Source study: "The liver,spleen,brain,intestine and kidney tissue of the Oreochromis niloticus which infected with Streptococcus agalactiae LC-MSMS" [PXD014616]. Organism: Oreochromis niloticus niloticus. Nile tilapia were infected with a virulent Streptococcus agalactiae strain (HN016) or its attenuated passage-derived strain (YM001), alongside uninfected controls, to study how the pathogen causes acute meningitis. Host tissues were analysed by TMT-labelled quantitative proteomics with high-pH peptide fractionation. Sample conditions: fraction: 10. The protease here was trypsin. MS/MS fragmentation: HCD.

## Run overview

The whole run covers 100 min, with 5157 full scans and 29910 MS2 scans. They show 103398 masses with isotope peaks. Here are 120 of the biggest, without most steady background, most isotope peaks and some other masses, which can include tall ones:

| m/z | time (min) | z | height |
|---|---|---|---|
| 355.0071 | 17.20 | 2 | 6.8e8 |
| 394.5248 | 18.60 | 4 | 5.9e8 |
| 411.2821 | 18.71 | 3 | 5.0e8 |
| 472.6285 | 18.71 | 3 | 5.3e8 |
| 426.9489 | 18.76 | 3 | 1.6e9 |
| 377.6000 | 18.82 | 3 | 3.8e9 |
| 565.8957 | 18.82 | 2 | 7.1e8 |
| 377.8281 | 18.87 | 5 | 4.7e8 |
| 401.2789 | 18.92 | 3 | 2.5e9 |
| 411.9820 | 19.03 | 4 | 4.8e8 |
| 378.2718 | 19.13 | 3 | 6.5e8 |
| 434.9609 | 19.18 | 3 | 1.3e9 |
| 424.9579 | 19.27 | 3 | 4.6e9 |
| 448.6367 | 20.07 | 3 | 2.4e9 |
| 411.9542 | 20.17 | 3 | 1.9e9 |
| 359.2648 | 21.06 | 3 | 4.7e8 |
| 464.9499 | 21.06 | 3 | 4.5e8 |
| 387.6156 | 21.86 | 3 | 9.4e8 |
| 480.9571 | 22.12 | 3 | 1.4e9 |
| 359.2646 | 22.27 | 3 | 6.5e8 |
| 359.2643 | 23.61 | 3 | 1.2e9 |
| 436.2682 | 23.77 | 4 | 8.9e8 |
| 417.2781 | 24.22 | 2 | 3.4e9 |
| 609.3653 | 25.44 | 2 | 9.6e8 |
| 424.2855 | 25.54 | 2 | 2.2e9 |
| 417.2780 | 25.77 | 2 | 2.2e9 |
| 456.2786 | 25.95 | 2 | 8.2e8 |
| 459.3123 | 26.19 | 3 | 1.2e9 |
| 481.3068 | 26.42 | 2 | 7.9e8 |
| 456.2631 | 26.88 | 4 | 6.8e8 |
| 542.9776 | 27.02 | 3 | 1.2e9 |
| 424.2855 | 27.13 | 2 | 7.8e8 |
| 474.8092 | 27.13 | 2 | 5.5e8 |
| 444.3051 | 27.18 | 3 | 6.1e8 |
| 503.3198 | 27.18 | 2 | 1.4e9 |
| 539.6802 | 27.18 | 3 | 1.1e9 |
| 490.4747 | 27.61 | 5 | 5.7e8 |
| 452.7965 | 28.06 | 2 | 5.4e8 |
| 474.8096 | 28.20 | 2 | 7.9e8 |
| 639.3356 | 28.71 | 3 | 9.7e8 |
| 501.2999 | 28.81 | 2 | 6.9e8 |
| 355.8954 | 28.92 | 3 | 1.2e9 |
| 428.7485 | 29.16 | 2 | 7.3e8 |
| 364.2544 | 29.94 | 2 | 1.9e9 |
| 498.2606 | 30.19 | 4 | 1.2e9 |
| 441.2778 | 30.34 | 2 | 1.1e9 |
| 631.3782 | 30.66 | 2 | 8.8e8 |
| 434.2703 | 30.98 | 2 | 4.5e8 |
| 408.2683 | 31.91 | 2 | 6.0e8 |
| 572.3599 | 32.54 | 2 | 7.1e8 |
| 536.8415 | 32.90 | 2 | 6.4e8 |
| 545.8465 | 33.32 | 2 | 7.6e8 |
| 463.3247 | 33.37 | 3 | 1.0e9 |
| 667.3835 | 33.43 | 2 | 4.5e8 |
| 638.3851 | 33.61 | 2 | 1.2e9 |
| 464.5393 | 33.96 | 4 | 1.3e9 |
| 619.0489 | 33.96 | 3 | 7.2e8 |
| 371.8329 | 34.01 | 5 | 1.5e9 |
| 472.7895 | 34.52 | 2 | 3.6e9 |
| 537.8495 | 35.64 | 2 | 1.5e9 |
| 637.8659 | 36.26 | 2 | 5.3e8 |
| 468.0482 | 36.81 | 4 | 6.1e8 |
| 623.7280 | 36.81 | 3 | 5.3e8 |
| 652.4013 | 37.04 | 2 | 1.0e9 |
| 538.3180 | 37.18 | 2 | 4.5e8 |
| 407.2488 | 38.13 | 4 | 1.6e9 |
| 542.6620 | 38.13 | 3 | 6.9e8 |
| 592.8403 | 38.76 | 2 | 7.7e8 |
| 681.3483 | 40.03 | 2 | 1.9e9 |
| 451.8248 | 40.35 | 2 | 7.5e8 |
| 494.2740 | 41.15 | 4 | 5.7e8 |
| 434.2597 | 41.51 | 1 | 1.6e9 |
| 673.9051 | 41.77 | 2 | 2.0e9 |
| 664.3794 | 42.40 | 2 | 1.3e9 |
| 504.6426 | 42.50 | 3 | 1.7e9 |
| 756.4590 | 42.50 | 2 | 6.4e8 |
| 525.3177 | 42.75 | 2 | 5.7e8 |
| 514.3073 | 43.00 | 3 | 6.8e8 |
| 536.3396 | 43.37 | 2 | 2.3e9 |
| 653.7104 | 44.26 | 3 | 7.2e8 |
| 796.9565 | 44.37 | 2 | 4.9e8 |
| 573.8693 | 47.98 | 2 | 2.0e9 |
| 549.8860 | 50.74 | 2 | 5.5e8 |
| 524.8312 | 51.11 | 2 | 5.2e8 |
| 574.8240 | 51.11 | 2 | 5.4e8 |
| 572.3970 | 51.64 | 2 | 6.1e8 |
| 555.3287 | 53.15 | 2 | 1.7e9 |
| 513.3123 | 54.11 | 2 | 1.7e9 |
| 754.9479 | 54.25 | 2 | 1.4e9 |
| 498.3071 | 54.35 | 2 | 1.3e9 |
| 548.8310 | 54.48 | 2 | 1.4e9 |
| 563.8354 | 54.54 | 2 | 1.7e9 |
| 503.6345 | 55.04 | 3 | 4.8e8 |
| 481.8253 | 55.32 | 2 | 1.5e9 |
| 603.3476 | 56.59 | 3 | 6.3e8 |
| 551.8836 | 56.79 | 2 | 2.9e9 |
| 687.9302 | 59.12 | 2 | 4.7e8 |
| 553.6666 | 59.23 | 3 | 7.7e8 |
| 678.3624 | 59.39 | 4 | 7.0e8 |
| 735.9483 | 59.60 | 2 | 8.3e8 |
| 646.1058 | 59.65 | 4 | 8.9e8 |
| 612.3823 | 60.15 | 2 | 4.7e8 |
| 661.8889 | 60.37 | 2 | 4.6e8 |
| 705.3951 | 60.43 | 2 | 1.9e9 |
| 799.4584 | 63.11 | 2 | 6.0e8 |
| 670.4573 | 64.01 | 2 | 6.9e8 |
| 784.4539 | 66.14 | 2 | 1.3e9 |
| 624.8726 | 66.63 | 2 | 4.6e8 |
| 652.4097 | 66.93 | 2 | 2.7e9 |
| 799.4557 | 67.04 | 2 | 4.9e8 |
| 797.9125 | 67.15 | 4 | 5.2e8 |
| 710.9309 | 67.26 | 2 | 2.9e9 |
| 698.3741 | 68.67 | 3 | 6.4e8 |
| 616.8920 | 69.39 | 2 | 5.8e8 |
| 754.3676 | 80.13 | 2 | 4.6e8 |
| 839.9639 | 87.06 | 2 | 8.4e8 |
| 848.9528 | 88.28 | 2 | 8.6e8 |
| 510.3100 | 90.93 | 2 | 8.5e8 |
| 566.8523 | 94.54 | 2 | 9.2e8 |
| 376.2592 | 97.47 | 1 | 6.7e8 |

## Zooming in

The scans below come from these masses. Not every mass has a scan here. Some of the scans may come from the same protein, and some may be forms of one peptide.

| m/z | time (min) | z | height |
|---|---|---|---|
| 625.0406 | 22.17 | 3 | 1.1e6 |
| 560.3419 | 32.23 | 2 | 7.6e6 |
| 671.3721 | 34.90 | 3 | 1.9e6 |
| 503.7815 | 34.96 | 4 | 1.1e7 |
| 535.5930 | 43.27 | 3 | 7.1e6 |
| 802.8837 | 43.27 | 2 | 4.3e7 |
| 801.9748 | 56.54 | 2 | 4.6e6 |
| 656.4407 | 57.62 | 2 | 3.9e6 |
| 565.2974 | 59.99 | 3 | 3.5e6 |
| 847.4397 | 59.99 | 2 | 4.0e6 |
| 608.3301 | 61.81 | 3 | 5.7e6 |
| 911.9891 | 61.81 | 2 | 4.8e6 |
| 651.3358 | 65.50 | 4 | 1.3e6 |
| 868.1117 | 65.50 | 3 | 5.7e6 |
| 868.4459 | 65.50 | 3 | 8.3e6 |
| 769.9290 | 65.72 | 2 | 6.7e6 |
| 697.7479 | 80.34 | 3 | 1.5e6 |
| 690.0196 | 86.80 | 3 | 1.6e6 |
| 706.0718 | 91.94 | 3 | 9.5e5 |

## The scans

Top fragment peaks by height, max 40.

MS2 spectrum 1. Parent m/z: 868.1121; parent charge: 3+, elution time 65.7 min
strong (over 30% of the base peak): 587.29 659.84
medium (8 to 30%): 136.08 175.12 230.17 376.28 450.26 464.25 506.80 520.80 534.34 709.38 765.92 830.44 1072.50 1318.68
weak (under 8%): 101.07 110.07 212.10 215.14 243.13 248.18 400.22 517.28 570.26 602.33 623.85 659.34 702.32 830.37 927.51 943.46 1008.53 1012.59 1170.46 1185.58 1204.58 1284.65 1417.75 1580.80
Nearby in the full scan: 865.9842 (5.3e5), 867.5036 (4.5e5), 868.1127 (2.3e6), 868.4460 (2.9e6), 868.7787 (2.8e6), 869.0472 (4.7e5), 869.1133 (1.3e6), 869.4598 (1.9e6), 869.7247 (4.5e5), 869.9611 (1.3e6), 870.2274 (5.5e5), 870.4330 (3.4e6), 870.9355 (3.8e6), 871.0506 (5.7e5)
Fragment assignments: y(1) = 175.12 | y(5) = 587.29 | y(6) = 702.32 | y(7) = 830.37 | y(8) = 943.46 | y(9) = 1072.50 | y(10) = 1185.58 | y(11) = 1284.65 | b(5) 2+ = 400.22 | b(6) = 927.51 | b(6) 2+ = 464.25 | b(7) 2+ = 520.80 | b(8) 2+ = 602.33 | b(9) = 1318.68 | b(9) 2+ = 659.84 | b(10) = 1417.75 | b(10) 2+ = 709.38 | b(11) 2+ = 765.92 | b(12) 2+ = 830.44 | b(15) 2+ = 1008.53 | y(5)-NH3 = 570.26 | internal-PN = 212.10 | internal-IE-CO = 215.14 | internal-IE = 243.13 | Q immonium = 101.07 | Y immonium = 136.08 | tag ion = 230.17
Assignment: [TMT6plex]-MRPANQLYDVIELQDPNSNR
Confidence in the match: near certain, 99%
Not ruled out: none in contention
Source protein: Alpha-2-macroglobulin (LOC100699086, I3J8W9)

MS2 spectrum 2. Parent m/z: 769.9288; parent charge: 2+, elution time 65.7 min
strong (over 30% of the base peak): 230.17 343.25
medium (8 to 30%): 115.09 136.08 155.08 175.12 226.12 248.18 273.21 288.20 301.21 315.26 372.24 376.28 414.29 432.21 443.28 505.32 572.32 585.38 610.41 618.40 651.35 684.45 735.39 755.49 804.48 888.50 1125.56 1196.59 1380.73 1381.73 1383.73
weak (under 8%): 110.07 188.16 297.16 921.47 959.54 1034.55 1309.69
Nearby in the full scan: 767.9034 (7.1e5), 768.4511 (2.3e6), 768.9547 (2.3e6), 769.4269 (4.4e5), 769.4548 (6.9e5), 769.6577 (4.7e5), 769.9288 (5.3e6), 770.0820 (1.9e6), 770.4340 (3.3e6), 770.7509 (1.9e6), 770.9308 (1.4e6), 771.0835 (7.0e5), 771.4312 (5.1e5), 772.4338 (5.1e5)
Fragment assignments: y(1) = 376.28 | y(2) = 505.32 | y(3) = 618.40 | y(4) = 804.48 | b(1) = 301.21 | b(2) = 372.24 | b(3) = 443.28 | b(4) = 572.32 | b(5) = 735.39 | b(6) = 921.47 | b(7) = 1034.55 | a(1) = 273.21 | Y immonium = 136.08 | tag ion = 230.17
Assignment: [TMT6plex]-AAAEYWLEK[TMT6plex]
Confidence in the match: very likely, 90%
Not ruled out: none in contention
Source protein: Solute carrier family 3 member 2a (LOC109195675, A0A669CG91)

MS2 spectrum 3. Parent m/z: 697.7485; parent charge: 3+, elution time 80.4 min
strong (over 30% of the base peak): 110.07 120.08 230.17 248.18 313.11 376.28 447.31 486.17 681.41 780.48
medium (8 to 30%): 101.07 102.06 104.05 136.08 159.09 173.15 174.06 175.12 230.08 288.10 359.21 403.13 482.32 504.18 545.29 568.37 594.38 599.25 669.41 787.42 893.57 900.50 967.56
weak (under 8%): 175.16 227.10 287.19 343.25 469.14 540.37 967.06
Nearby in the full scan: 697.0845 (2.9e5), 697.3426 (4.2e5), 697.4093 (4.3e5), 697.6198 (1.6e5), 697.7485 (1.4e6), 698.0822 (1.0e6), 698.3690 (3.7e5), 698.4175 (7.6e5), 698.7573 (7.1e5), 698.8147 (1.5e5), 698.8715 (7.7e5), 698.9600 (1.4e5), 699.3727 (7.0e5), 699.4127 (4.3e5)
Fragment assignments: y(1) = 376.28 | y(4) 2+ = 482.32 | b(1) = 359.21 | b(2) = 545.29 | b(4) = 787.42 | b(5) = 900.50 | E immonium = 102.06 | W immonium = 159.09 | tag ion = 230.17
Assignment: [TMT6plex]-EWLEILDETK[TMT6plex]K[TMT6plex]
Confidence in the match: very likely, 85%
Not ruled out: none in contention
Source protein: Exocyst complex component 8 (EXOC8, I3KPK8)

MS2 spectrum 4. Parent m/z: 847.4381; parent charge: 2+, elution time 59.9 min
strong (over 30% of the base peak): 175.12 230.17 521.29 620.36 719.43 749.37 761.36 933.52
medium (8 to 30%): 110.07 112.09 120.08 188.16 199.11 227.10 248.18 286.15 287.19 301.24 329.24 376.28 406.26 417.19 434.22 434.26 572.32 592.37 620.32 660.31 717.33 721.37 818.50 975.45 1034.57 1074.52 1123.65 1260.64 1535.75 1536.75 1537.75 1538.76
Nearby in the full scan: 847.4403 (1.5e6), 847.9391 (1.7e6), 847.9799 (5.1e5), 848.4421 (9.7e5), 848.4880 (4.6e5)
Fragment assignments: y(1) = 175.12 | y(3) = 434.22 | y(5) = 660.31 | y(6) = 761.36 | y(8) = 975.45 | y(9) = 1074.52 | y(11) = 1260.64 | b(1) = 287.19 | b(2) = 434.26 | b(3) = 521.29 | b(4) = 620.36 | b(5) = 719.43 | b(6) = 818.50 | b(7) = 933.52 | b(8) = 1034.57 | y(2)-NH3 = 286.15 | y(3)-NH3 = 417.19 | a(2) = 406.26 | a(4) = 592.37 | internal-TP = 199.11 | internal-PE = 227.10 | R-NH3 immonium = 112.09 | F immonium = 120.08 | tag ion = 230.17
Assignment: [TMT6plex]-GFSVVVDTPEMQR
Confidence in the match: near certain, 99%
Not ruled out: none in contention
Source protein: a variant or close relative of LIM and SH3 domain protein 1 (LASP1, A0A669ELI5)

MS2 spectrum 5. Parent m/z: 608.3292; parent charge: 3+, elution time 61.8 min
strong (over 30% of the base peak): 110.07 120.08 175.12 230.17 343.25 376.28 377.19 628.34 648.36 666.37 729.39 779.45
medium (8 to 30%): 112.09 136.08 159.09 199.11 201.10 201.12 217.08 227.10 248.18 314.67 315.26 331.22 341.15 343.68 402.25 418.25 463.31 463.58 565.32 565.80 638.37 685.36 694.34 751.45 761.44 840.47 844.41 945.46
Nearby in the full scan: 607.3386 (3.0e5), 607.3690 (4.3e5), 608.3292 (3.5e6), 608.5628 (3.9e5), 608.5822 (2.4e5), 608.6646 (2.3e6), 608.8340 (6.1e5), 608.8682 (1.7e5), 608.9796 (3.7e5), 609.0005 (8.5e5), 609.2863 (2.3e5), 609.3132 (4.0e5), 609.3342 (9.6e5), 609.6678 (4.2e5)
Fragment assignments: y(1) = 175.12 | y(3) = 402.25 | y(5) = 628.34 | y(5) 2+ = 314.67 | y(6) = 729.39 | y(7) = 844.41 | y(8) = 945.46 | b(1) = 331.22 | b(2) = 418.25 | b(3) = 565.32 | b(4) = 666.37 | b(5) = 779.45 | b(4)-H2O = 648.36 | b(5)-H2O = 761.44 | a(4) = 638.37 | a(5) = 751.45 | internal-TP = 199.11 | internal-VT = 201.12 | internal-TD = 217.08 | internal-PE = 227.10 | internal-PEN = 341.15 | R-NH3 immonium = 112.09 | F immonium = 120.08 | tag ion = 230.17
Assignment: [TMT6plex]-TSFTIVTDTPENLR
Confidence in the match: near certain, 99%
Not ruled out: none in contention
Source protein: a variant or close relative of LIM and SH3 domain protein 1 (LASP1, A0A669ELI5)

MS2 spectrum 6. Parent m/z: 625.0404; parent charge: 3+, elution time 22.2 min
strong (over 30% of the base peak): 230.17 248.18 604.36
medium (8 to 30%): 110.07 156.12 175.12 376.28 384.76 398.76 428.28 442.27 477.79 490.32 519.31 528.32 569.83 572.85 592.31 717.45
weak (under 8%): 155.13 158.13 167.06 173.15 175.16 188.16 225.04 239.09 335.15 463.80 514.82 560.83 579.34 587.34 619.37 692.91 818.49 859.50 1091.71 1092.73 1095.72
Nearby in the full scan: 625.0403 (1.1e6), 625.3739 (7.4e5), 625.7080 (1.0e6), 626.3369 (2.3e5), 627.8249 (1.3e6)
Fragment assignments: none
Assignment: not identified

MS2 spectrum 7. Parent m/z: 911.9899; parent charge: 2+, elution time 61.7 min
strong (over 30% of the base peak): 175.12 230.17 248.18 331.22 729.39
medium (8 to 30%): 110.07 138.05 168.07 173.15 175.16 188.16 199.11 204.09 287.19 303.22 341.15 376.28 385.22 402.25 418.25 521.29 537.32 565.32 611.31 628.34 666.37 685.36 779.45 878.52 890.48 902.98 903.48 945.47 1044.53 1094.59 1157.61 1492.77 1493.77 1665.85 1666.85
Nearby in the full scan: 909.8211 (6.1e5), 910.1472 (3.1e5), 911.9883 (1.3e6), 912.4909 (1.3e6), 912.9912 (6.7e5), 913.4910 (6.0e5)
Same neutral mass as scan 5, in a different charge state and at about the same time. Recurring here: scan 5's b(3), b(4), b(5), y(1), y(3), y(5), y(6) and y(8).
Fragment assignments: y(1) = 175.12 | y(3) = 402.25 | y(5) = 628.34 | y(6) = 729.39 | y(8) = 945.47 | y(9) = 1044.53 | y(10) = 1157.61 | y(13) = 1492.77 | b(1) = 331.22 | b(2) = 418.25 | b(3) = 565.32 | b(4) = 666.37 | b(5) = 779.45 | b(6) = 878.52 | b(8) = 1094.59 | y(3)-NH3 = 385.22 | y(5)-NH3 = 611.31 | a(1) = 303.22 | a(3) = 537.32 | parent-H2O 2+ = 902.98 | parent-NH3 2+ = 903.48 | internal-TP = 199.11 | internal-PEN = 341.15 | tag ion = 230.17 | y(13) M+1 = 1493.77
Assignment: [TMT6plex]-TSFTIVTDTPENLR
Confidence in the match: near certain, 99%
Not ruled out: none in contention
Source protein: a variant or close relative of LIM and SH3 domain protein 1 (LASP1, A0A669ELI5)

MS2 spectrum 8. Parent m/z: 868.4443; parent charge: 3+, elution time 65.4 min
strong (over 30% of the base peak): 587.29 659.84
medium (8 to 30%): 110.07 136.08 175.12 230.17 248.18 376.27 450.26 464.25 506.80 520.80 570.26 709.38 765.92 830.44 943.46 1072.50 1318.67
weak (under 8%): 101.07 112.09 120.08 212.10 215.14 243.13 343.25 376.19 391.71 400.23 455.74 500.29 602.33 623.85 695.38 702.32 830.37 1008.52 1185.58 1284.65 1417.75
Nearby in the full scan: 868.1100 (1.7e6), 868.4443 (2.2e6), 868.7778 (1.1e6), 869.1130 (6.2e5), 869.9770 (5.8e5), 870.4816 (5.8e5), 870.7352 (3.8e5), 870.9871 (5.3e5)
Fragment assignments: y(1) = 175.12 | y(3) = 376.19 | y(5) = 587.29 | y(6) = 702.32 | y(7) = 830.37 | y(8) = 943.46 | y(9) = 1072.50 | y(10) = 1185.58 | y(11) = 1284.65 | b(5) 2+ = 400.23 | b(6) 2+ = 464.25 | b(7) 2+ = 520.80 | b(8) 2+ = 602.33 | b(9) = 1318.67 | b(9) 2+ = 659.84 | b(10) = 1417.75 | b(10) 2+ = 709.38 | b(11) 2+ = 765.92 | b(12) 2+ = 830.44 | b(15) 2+ = 1008.52 | y(5)-NH3 = 570.26 | b(2)-NH3 = 500.29 | b(5)-NH3 2+ = 391.71 | b(6)-NH3 2+ = 455.74 | internal-PN = 212.10 | internal-IE-CO = 215.14 | internal-IE = 243.13 | Q immonium = 101.07 | R-NH3 immonium = 112.09 | Y immonium = 136.08 | tag ion = 230.17
Assignment: [TMT6plex]-MRPANQLYDVIELQDPNSNR with an M+1 precursor
Confidence in the match: near certain, 99%
Not ruled out: none in contention
Source protein: Alpha-2-macroglobulin (LOC100699086, I3J8W9)

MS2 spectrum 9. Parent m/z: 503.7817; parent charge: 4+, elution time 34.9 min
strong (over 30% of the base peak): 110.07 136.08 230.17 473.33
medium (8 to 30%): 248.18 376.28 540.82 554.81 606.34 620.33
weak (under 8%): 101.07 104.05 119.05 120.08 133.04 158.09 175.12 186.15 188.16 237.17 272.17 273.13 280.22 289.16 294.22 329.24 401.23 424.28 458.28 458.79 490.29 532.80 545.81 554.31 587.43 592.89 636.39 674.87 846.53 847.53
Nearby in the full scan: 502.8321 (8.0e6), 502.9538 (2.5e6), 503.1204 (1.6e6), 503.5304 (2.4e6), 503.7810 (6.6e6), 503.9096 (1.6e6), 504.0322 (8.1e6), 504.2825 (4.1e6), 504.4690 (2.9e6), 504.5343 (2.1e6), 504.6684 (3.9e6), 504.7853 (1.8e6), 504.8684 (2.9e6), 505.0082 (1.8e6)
Fragment assignments: y(1) = 376.28 | y(2) = 473.33 | y(2) 2+ = 237.17 | y(3) = 636.39 | b(1) = 587.43 | b(1) 2+ = 294.22 | b(3) 2+ = 424.28 | b(5) 2+ = 554.81 | b(6) 2+ = 620.33 | b(5)-H2O 2+ = 545.81 | M immonium = 104.05 | H immonium = 110.07 | C(cam) immonium = 133.04 | Y immonium = 136.08 | tag ion = 230.17
Assignment: [TMT6plex]-K[TMT6plex]PYC[Carbamidomethyl]TMHYPK[TMT6plex]
Confidence in the match: near certain, 99%
Not ruled out: none in contention
Source protein: a variant or close relative of LIM and SH3 domain protein 1 (LASP1, A0A669ELI5)

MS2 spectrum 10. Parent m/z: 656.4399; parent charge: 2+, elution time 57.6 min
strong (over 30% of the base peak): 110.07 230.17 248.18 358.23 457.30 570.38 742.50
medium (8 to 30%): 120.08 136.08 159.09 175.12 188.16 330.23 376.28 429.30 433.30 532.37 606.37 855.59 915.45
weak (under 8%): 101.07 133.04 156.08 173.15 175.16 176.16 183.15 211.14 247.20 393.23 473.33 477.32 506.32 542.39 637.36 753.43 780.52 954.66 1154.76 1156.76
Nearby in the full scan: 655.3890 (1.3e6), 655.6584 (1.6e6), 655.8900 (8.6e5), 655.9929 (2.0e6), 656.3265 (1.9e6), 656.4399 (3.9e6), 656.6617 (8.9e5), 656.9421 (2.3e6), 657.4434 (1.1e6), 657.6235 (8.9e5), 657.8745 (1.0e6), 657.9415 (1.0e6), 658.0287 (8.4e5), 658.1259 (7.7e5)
Fragment assignments: y(1) = 376.28 | y(2) = 433.30 | y(3) = 532.37 | y(5) = 742.50 | y(6) = 855.59 | y(7) = 954.66 | b(1) = 358.23 | b(2) = 457.30 | b(3) = 570.38 | b(5) = 780.52 | a(1) = 330.23 | a(2) = 429.30 | a(3) = 542.39 | internal-LP-CO = 183.15 | internal-LP = 211.14 | Q immonium = 101.07 | tag ion = 230.17
Assignment: [TMT6plex]-QVLPIVGK[TMT6plex]
Confidence in the match: near certain, 99%
Not ruled out: none in contention
Source protein: Formin binding protein 1 (FNBP1, A0A669D7H4)
Likely interfering peptide: [TMT6plex]-YLMYDC[Carbamidomethyl]HFETK[TMT6plex] (3+), giving y(2) = 477.32 | b(2) = 506.32 | y(3) = 606.37 | b(3) = 637.36 | y(4) = 753.43 | b(5) = 915.45

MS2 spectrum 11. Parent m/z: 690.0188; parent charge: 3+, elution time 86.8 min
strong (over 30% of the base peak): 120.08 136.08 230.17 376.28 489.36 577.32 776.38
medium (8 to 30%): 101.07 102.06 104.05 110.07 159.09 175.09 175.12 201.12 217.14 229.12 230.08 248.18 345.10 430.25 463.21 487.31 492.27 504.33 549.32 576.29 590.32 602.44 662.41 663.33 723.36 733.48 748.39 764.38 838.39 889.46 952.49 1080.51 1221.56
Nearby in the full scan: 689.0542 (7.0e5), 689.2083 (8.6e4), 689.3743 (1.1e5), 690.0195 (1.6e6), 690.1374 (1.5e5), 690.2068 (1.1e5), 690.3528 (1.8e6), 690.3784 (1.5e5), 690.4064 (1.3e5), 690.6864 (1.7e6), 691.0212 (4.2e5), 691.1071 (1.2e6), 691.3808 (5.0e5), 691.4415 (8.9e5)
Fragment assignments: y(1) = 175.12 | y(3) = 463.21 | y(4) = 576.29 | y(5) = 723.36 | y(6) = 838.39 | y(8) = 1080.51 | b(3) = 487.31 | b(5) = 776.38 | b(6) = 889.46 | a(5) = 748.39 | Q immonium = 101.07 | E immonium = 102.06 | F immonium = 120.08 | tag ion = 230.17
Assignment: [TMT6plex]-GISC[Carbamidomethyl]ELVELDFLQC[Carbamidomethyl]R
Confidence in the match: near certain, 99%
Not ruled out: none in contention
Source protein: Integrin, alpha 9 (ITGA9, A0A669EKP6)

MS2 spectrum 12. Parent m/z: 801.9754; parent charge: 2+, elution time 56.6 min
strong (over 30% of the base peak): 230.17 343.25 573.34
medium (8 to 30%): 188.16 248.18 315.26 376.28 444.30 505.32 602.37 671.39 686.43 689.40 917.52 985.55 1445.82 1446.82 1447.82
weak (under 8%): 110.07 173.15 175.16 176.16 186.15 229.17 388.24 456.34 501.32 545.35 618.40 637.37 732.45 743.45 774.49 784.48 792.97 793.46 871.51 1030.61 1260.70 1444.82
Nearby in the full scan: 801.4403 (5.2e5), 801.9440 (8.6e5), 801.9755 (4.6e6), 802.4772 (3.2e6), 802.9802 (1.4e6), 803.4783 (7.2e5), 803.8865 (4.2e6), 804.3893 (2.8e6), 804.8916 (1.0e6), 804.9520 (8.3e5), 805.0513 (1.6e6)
Fragment assignments: y(1) = 376.28 | y(2) = 505.32 | y(3) = 618.40 | y(4) = 732.45 | y(6) = 917.52 | y(7) = 1030.61 | y(9) = 1260.70 | b(1) = 343.25 | b(2) = 444.30 | b(3) = 573.34 | b(4) = 686.43 | b(5) = 743.45 | b(6) = 871.51 | b(7) = 985.55 | a(1) = 315.26 | a(3) = 545.35 | parent-H2O 2+ = 792.97 | parent-NH3 2+ = 793.46 | tag ion = 230.17
Assignment: [TMT6plex]-LTEIGQNIEK[TMT6plex]
Confidence in the match: near certain, 99%
Not ruled out: none in contention
Source protein: Formin binding protein 1 (FNBP1, A0A669D7H4)

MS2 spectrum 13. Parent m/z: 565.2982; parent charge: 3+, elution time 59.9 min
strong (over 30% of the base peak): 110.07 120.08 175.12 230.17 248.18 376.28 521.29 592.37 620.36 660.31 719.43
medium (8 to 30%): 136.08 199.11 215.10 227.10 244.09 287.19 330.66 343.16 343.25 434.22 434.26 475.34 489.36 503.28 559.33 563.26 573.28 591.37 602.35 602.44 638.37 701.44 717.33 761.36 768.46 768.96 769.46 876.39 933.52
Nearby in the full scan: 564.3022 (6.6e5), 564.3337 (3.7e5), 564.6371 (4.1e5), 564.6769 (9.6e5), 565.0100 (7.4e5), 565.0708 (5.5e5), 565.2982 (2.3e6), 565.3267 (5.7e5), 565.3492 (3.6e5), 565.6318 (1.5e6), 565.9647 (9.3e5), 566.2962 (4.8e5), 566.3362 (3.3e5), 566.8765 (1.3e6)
Same neutral mass as scan 4, in a different charge state and at about the same time. Shared peaks include scan 4's b(3), b(4), b(5), b(7), y(1), y(3), y(5) and y(6).
Fragment assignments: y(1) = 175.12 | y(3) = 434.22 | y(4) = 563.26 | y(5) = 660.31 | y(5) 2+ = 330.66 | y(6) = 761.36 | y(7) = 876.39 | b(1) = 287.19 | b(2) = 434.26 | b(3) = 521.29 | b(4) = 620.36 | b(5) = 719.43 | b(7) = 933.52 | b(3)-H2O = 503.28 | b(4)-H2O = 602.35 | a(4) = 592.37 | internal-TP = 199.11 | internal-VD = 215.10 | internal-PE = 227.10 | F immonium = 120.08 | tag ion = 230.17
Assignment: [TMT6plex]-GFSVVVDTPEMQR
Confidence in the match: near certain, 99%
Not ruled out: none in contention
Source protein: a variant or close relative of LIM and SH3 domain protein 1 (LASP1, A0A669ELI5)

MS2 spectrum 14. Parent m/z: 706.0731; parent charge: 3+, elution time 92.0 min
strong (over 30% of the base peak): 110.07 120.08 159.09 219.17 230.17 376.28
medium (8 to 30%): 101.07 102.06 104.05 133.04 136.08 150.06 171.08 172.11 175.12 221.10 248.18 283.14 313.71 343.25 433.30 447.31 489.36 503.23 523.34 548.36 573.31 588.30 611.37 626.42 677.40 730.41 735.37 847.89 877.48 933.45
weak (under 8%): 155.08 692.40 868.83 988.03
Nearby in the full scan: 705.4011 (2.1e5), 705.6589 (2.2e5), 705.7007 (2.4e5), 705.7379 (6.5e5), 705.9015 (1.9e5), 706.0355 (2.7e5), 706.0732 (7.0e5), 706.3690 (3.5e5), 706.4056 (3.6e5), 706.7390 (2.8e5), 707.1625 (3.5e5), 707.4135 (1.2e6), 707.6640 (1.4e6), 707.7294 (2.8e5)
Fragment assignments: y(1) = 376.28 | y(2) = 447.31 | y(3) = 548.36 | y(4) = 677.40 | b(1) = 343.25 | b(4) = 730.41 | b(5) = 877.48 | E immonium = 102.06 | F immonium = 120.08 | C(cam) immonium = 133.04 | tag ion = 230.17
Assignment: [TMT6plex]-LC[Carbamidomethyl]NIFFTSLLETAK[TMT6plex] with an M+1 precursor
Confidence in the match: near certain, 99%
Not ruled out: none in contention
Source protein: Exocyst complex component 8 (EXOC8, I3KPK8)

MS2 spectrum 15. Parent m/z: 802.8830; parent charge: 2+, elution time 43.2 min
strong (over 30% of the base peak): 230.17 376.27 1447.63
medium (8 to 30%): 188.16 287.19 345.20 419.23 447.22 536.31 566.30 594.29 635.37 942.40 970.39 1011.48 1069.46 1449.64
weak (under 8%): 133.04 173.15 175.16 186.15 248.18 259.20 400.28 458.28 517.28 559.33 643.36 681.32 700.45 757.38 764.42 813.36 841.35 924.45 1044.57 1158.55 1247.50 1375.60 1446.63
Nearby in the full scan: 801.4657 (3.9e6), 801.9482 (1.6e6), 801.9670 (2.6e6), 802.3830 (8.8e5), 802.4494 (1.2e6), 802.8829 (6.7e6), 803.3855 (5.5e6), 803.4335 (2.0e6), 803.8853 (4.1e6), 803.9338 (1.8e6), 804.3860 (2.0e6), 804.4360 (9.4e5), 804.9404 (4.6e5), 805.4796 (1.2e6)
Fragment assignments: y(1) = 376.27 | y(2) = 536.31 | y(3) = 635.37 | y(4) = 764.42 | y(5) = 924.45 | y(6) = 1011.48 | y(7) = 1158.55 | b(1) = 287.19 | b(2) = 447.22 | b(3) = 594.29 | b(4) = 681.32 | b(5) = 841.35 | b(6) = 970.39 | b(7) = 1069.46 | a(1) = 259.20 | a(2) = 419.23 | a(3) = 566.30 | a(5) = 813.36 | a(6) = 942.40 | C(cam) immonium = 133.04 | tag ion = 230.17
Assignment: [TMT6plex]-GC[Carbamidomethyl]FSC[Carbamidomethyl]EVC[Carbamidomethyl]K[TMT6plex]
Confidence in the match: near certain, 99%
Not ruled out: none in contention
Source protein: LIM and SH3 domain protein 1 (LASP1, A0A669ELI5)

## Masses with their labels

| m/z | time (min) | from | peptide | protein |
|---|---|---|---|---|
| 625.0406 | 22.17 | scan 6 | unlabelled | - |
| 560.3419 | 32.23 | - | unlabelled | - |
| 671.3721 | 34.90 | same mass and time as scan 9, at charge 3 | [TMT6plex]-K[TMT6plex]PYC[Carbamidomethyl]TMHYPK[TMT6plex] | a variant or close relative of LASP1 |
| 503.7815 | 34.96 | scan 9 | [TMT6plex]-K[TMT6plex]PYC[Carbamidomethyl]TMHYPK[TMT6plex] | a variant or close relative of LASP1 |
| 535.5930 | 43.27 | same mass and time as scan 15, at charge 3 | [TMT6plex]-GC[Carbamidomethyl]FSC[Carbamidomethyl]EVC[Carbamidomethyl]K[TMT6plex] | LASP1 |
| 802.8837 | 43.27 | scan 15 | [TMT6plex]-GC[Carbamidomethyl]FSC[Carbamidomethyl]EVC[Carbamidomethyl]K[TMT6plex] | LASP1 |
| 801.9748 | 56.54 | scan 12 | [TMT6plex]-LTEIGQNIEK[TMT6plex] | FNBP1 |
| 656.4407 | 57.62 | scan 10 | [TMT6plex]-QVLPIVGK[TMT6plex] | FNBP1 |
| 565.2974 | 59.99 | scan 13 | [TMT6plex]-GFSVVVDTPEMQR | a variant or close relative of LASP1 |
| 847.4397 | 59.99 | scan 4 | [TMT6plex]-GFSVVVDTPEMQR | a variant or close relative of LASP1 |
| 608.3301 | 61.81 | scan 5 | [TMT6plex]-TSFTIVTDTPENLR | a variant or close relative of LASP1 |
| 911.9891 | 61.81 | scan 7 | [TMT6plex]-TSFTIVTDTPENLR | a variant or close relative of LASP1 |
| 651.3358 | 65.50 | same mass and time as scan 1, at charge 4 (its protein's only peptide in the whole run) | [TMT6plex]-MRPANQLYDVIELQDPNSNR | Alpha-2-macroglobulin (I3J8W9) (rests on one peptide) |
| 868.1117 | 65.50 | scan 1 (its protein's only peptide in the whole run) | [TMT6plex]-MRPANQLYDVIELQDPNSNR | Alpha-2-macroglobulin (I3J8W9) (rests on one peptide) |
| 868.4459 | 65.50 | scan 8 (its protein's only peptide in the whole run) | [TMT6plex]-MRPANQLYDVIELQDPNSNR with an M+1 precursor | Alpha-2-macroglobulin (I3J8W9) (rests on one peptide) |
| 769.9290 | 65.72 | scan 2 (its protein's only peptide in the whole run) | [TMT6plex]-AAAEYWLEK[TMT6plex] | Solute carrier family 3 member 2a (A0A669CG91) (rests on one peptide) |
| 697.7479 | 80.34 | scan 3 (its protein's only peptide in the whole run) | [TMT6plex]-EWLEILDETK[TMT6plex]K[TMT6plex] | EXOC8 (rests on one peptide) |
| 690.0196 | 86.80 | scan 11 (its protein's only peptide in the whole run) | [TMT6plex]-GISC[Carbamidomethyl]ELVELDFLQC[Carbamidomethyl]R | ITGA9 (rests on one peptide) |
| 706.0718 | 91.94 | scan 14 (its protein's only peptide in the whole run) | [TMT6plex]-LC[Carbamidomethyl]NIFFTSLLETAK[TMT6plex] with an M+1 precursor | EXOC8 (rests on one peptide) |

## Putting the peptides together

- Scans 3 and 14: 2 peptides of Exocyst complex component 8 (EXOC8, I3KPK8). These scans cover residues 240-250 and 422-435 of its 686 residues.
- Scans 4, 5, 7, 9, 13 and 15: 4 peptides of LIM and SH3 domain protein 1 (LASP1, A0A669ELI5) or of its close relatives.
- Scans 10 and 12: 2 peptides of Formin binding protein 1 (FNBP1, A0A669D7H4). These scans cover residues 241-248 and 473-482 of its 644 residues.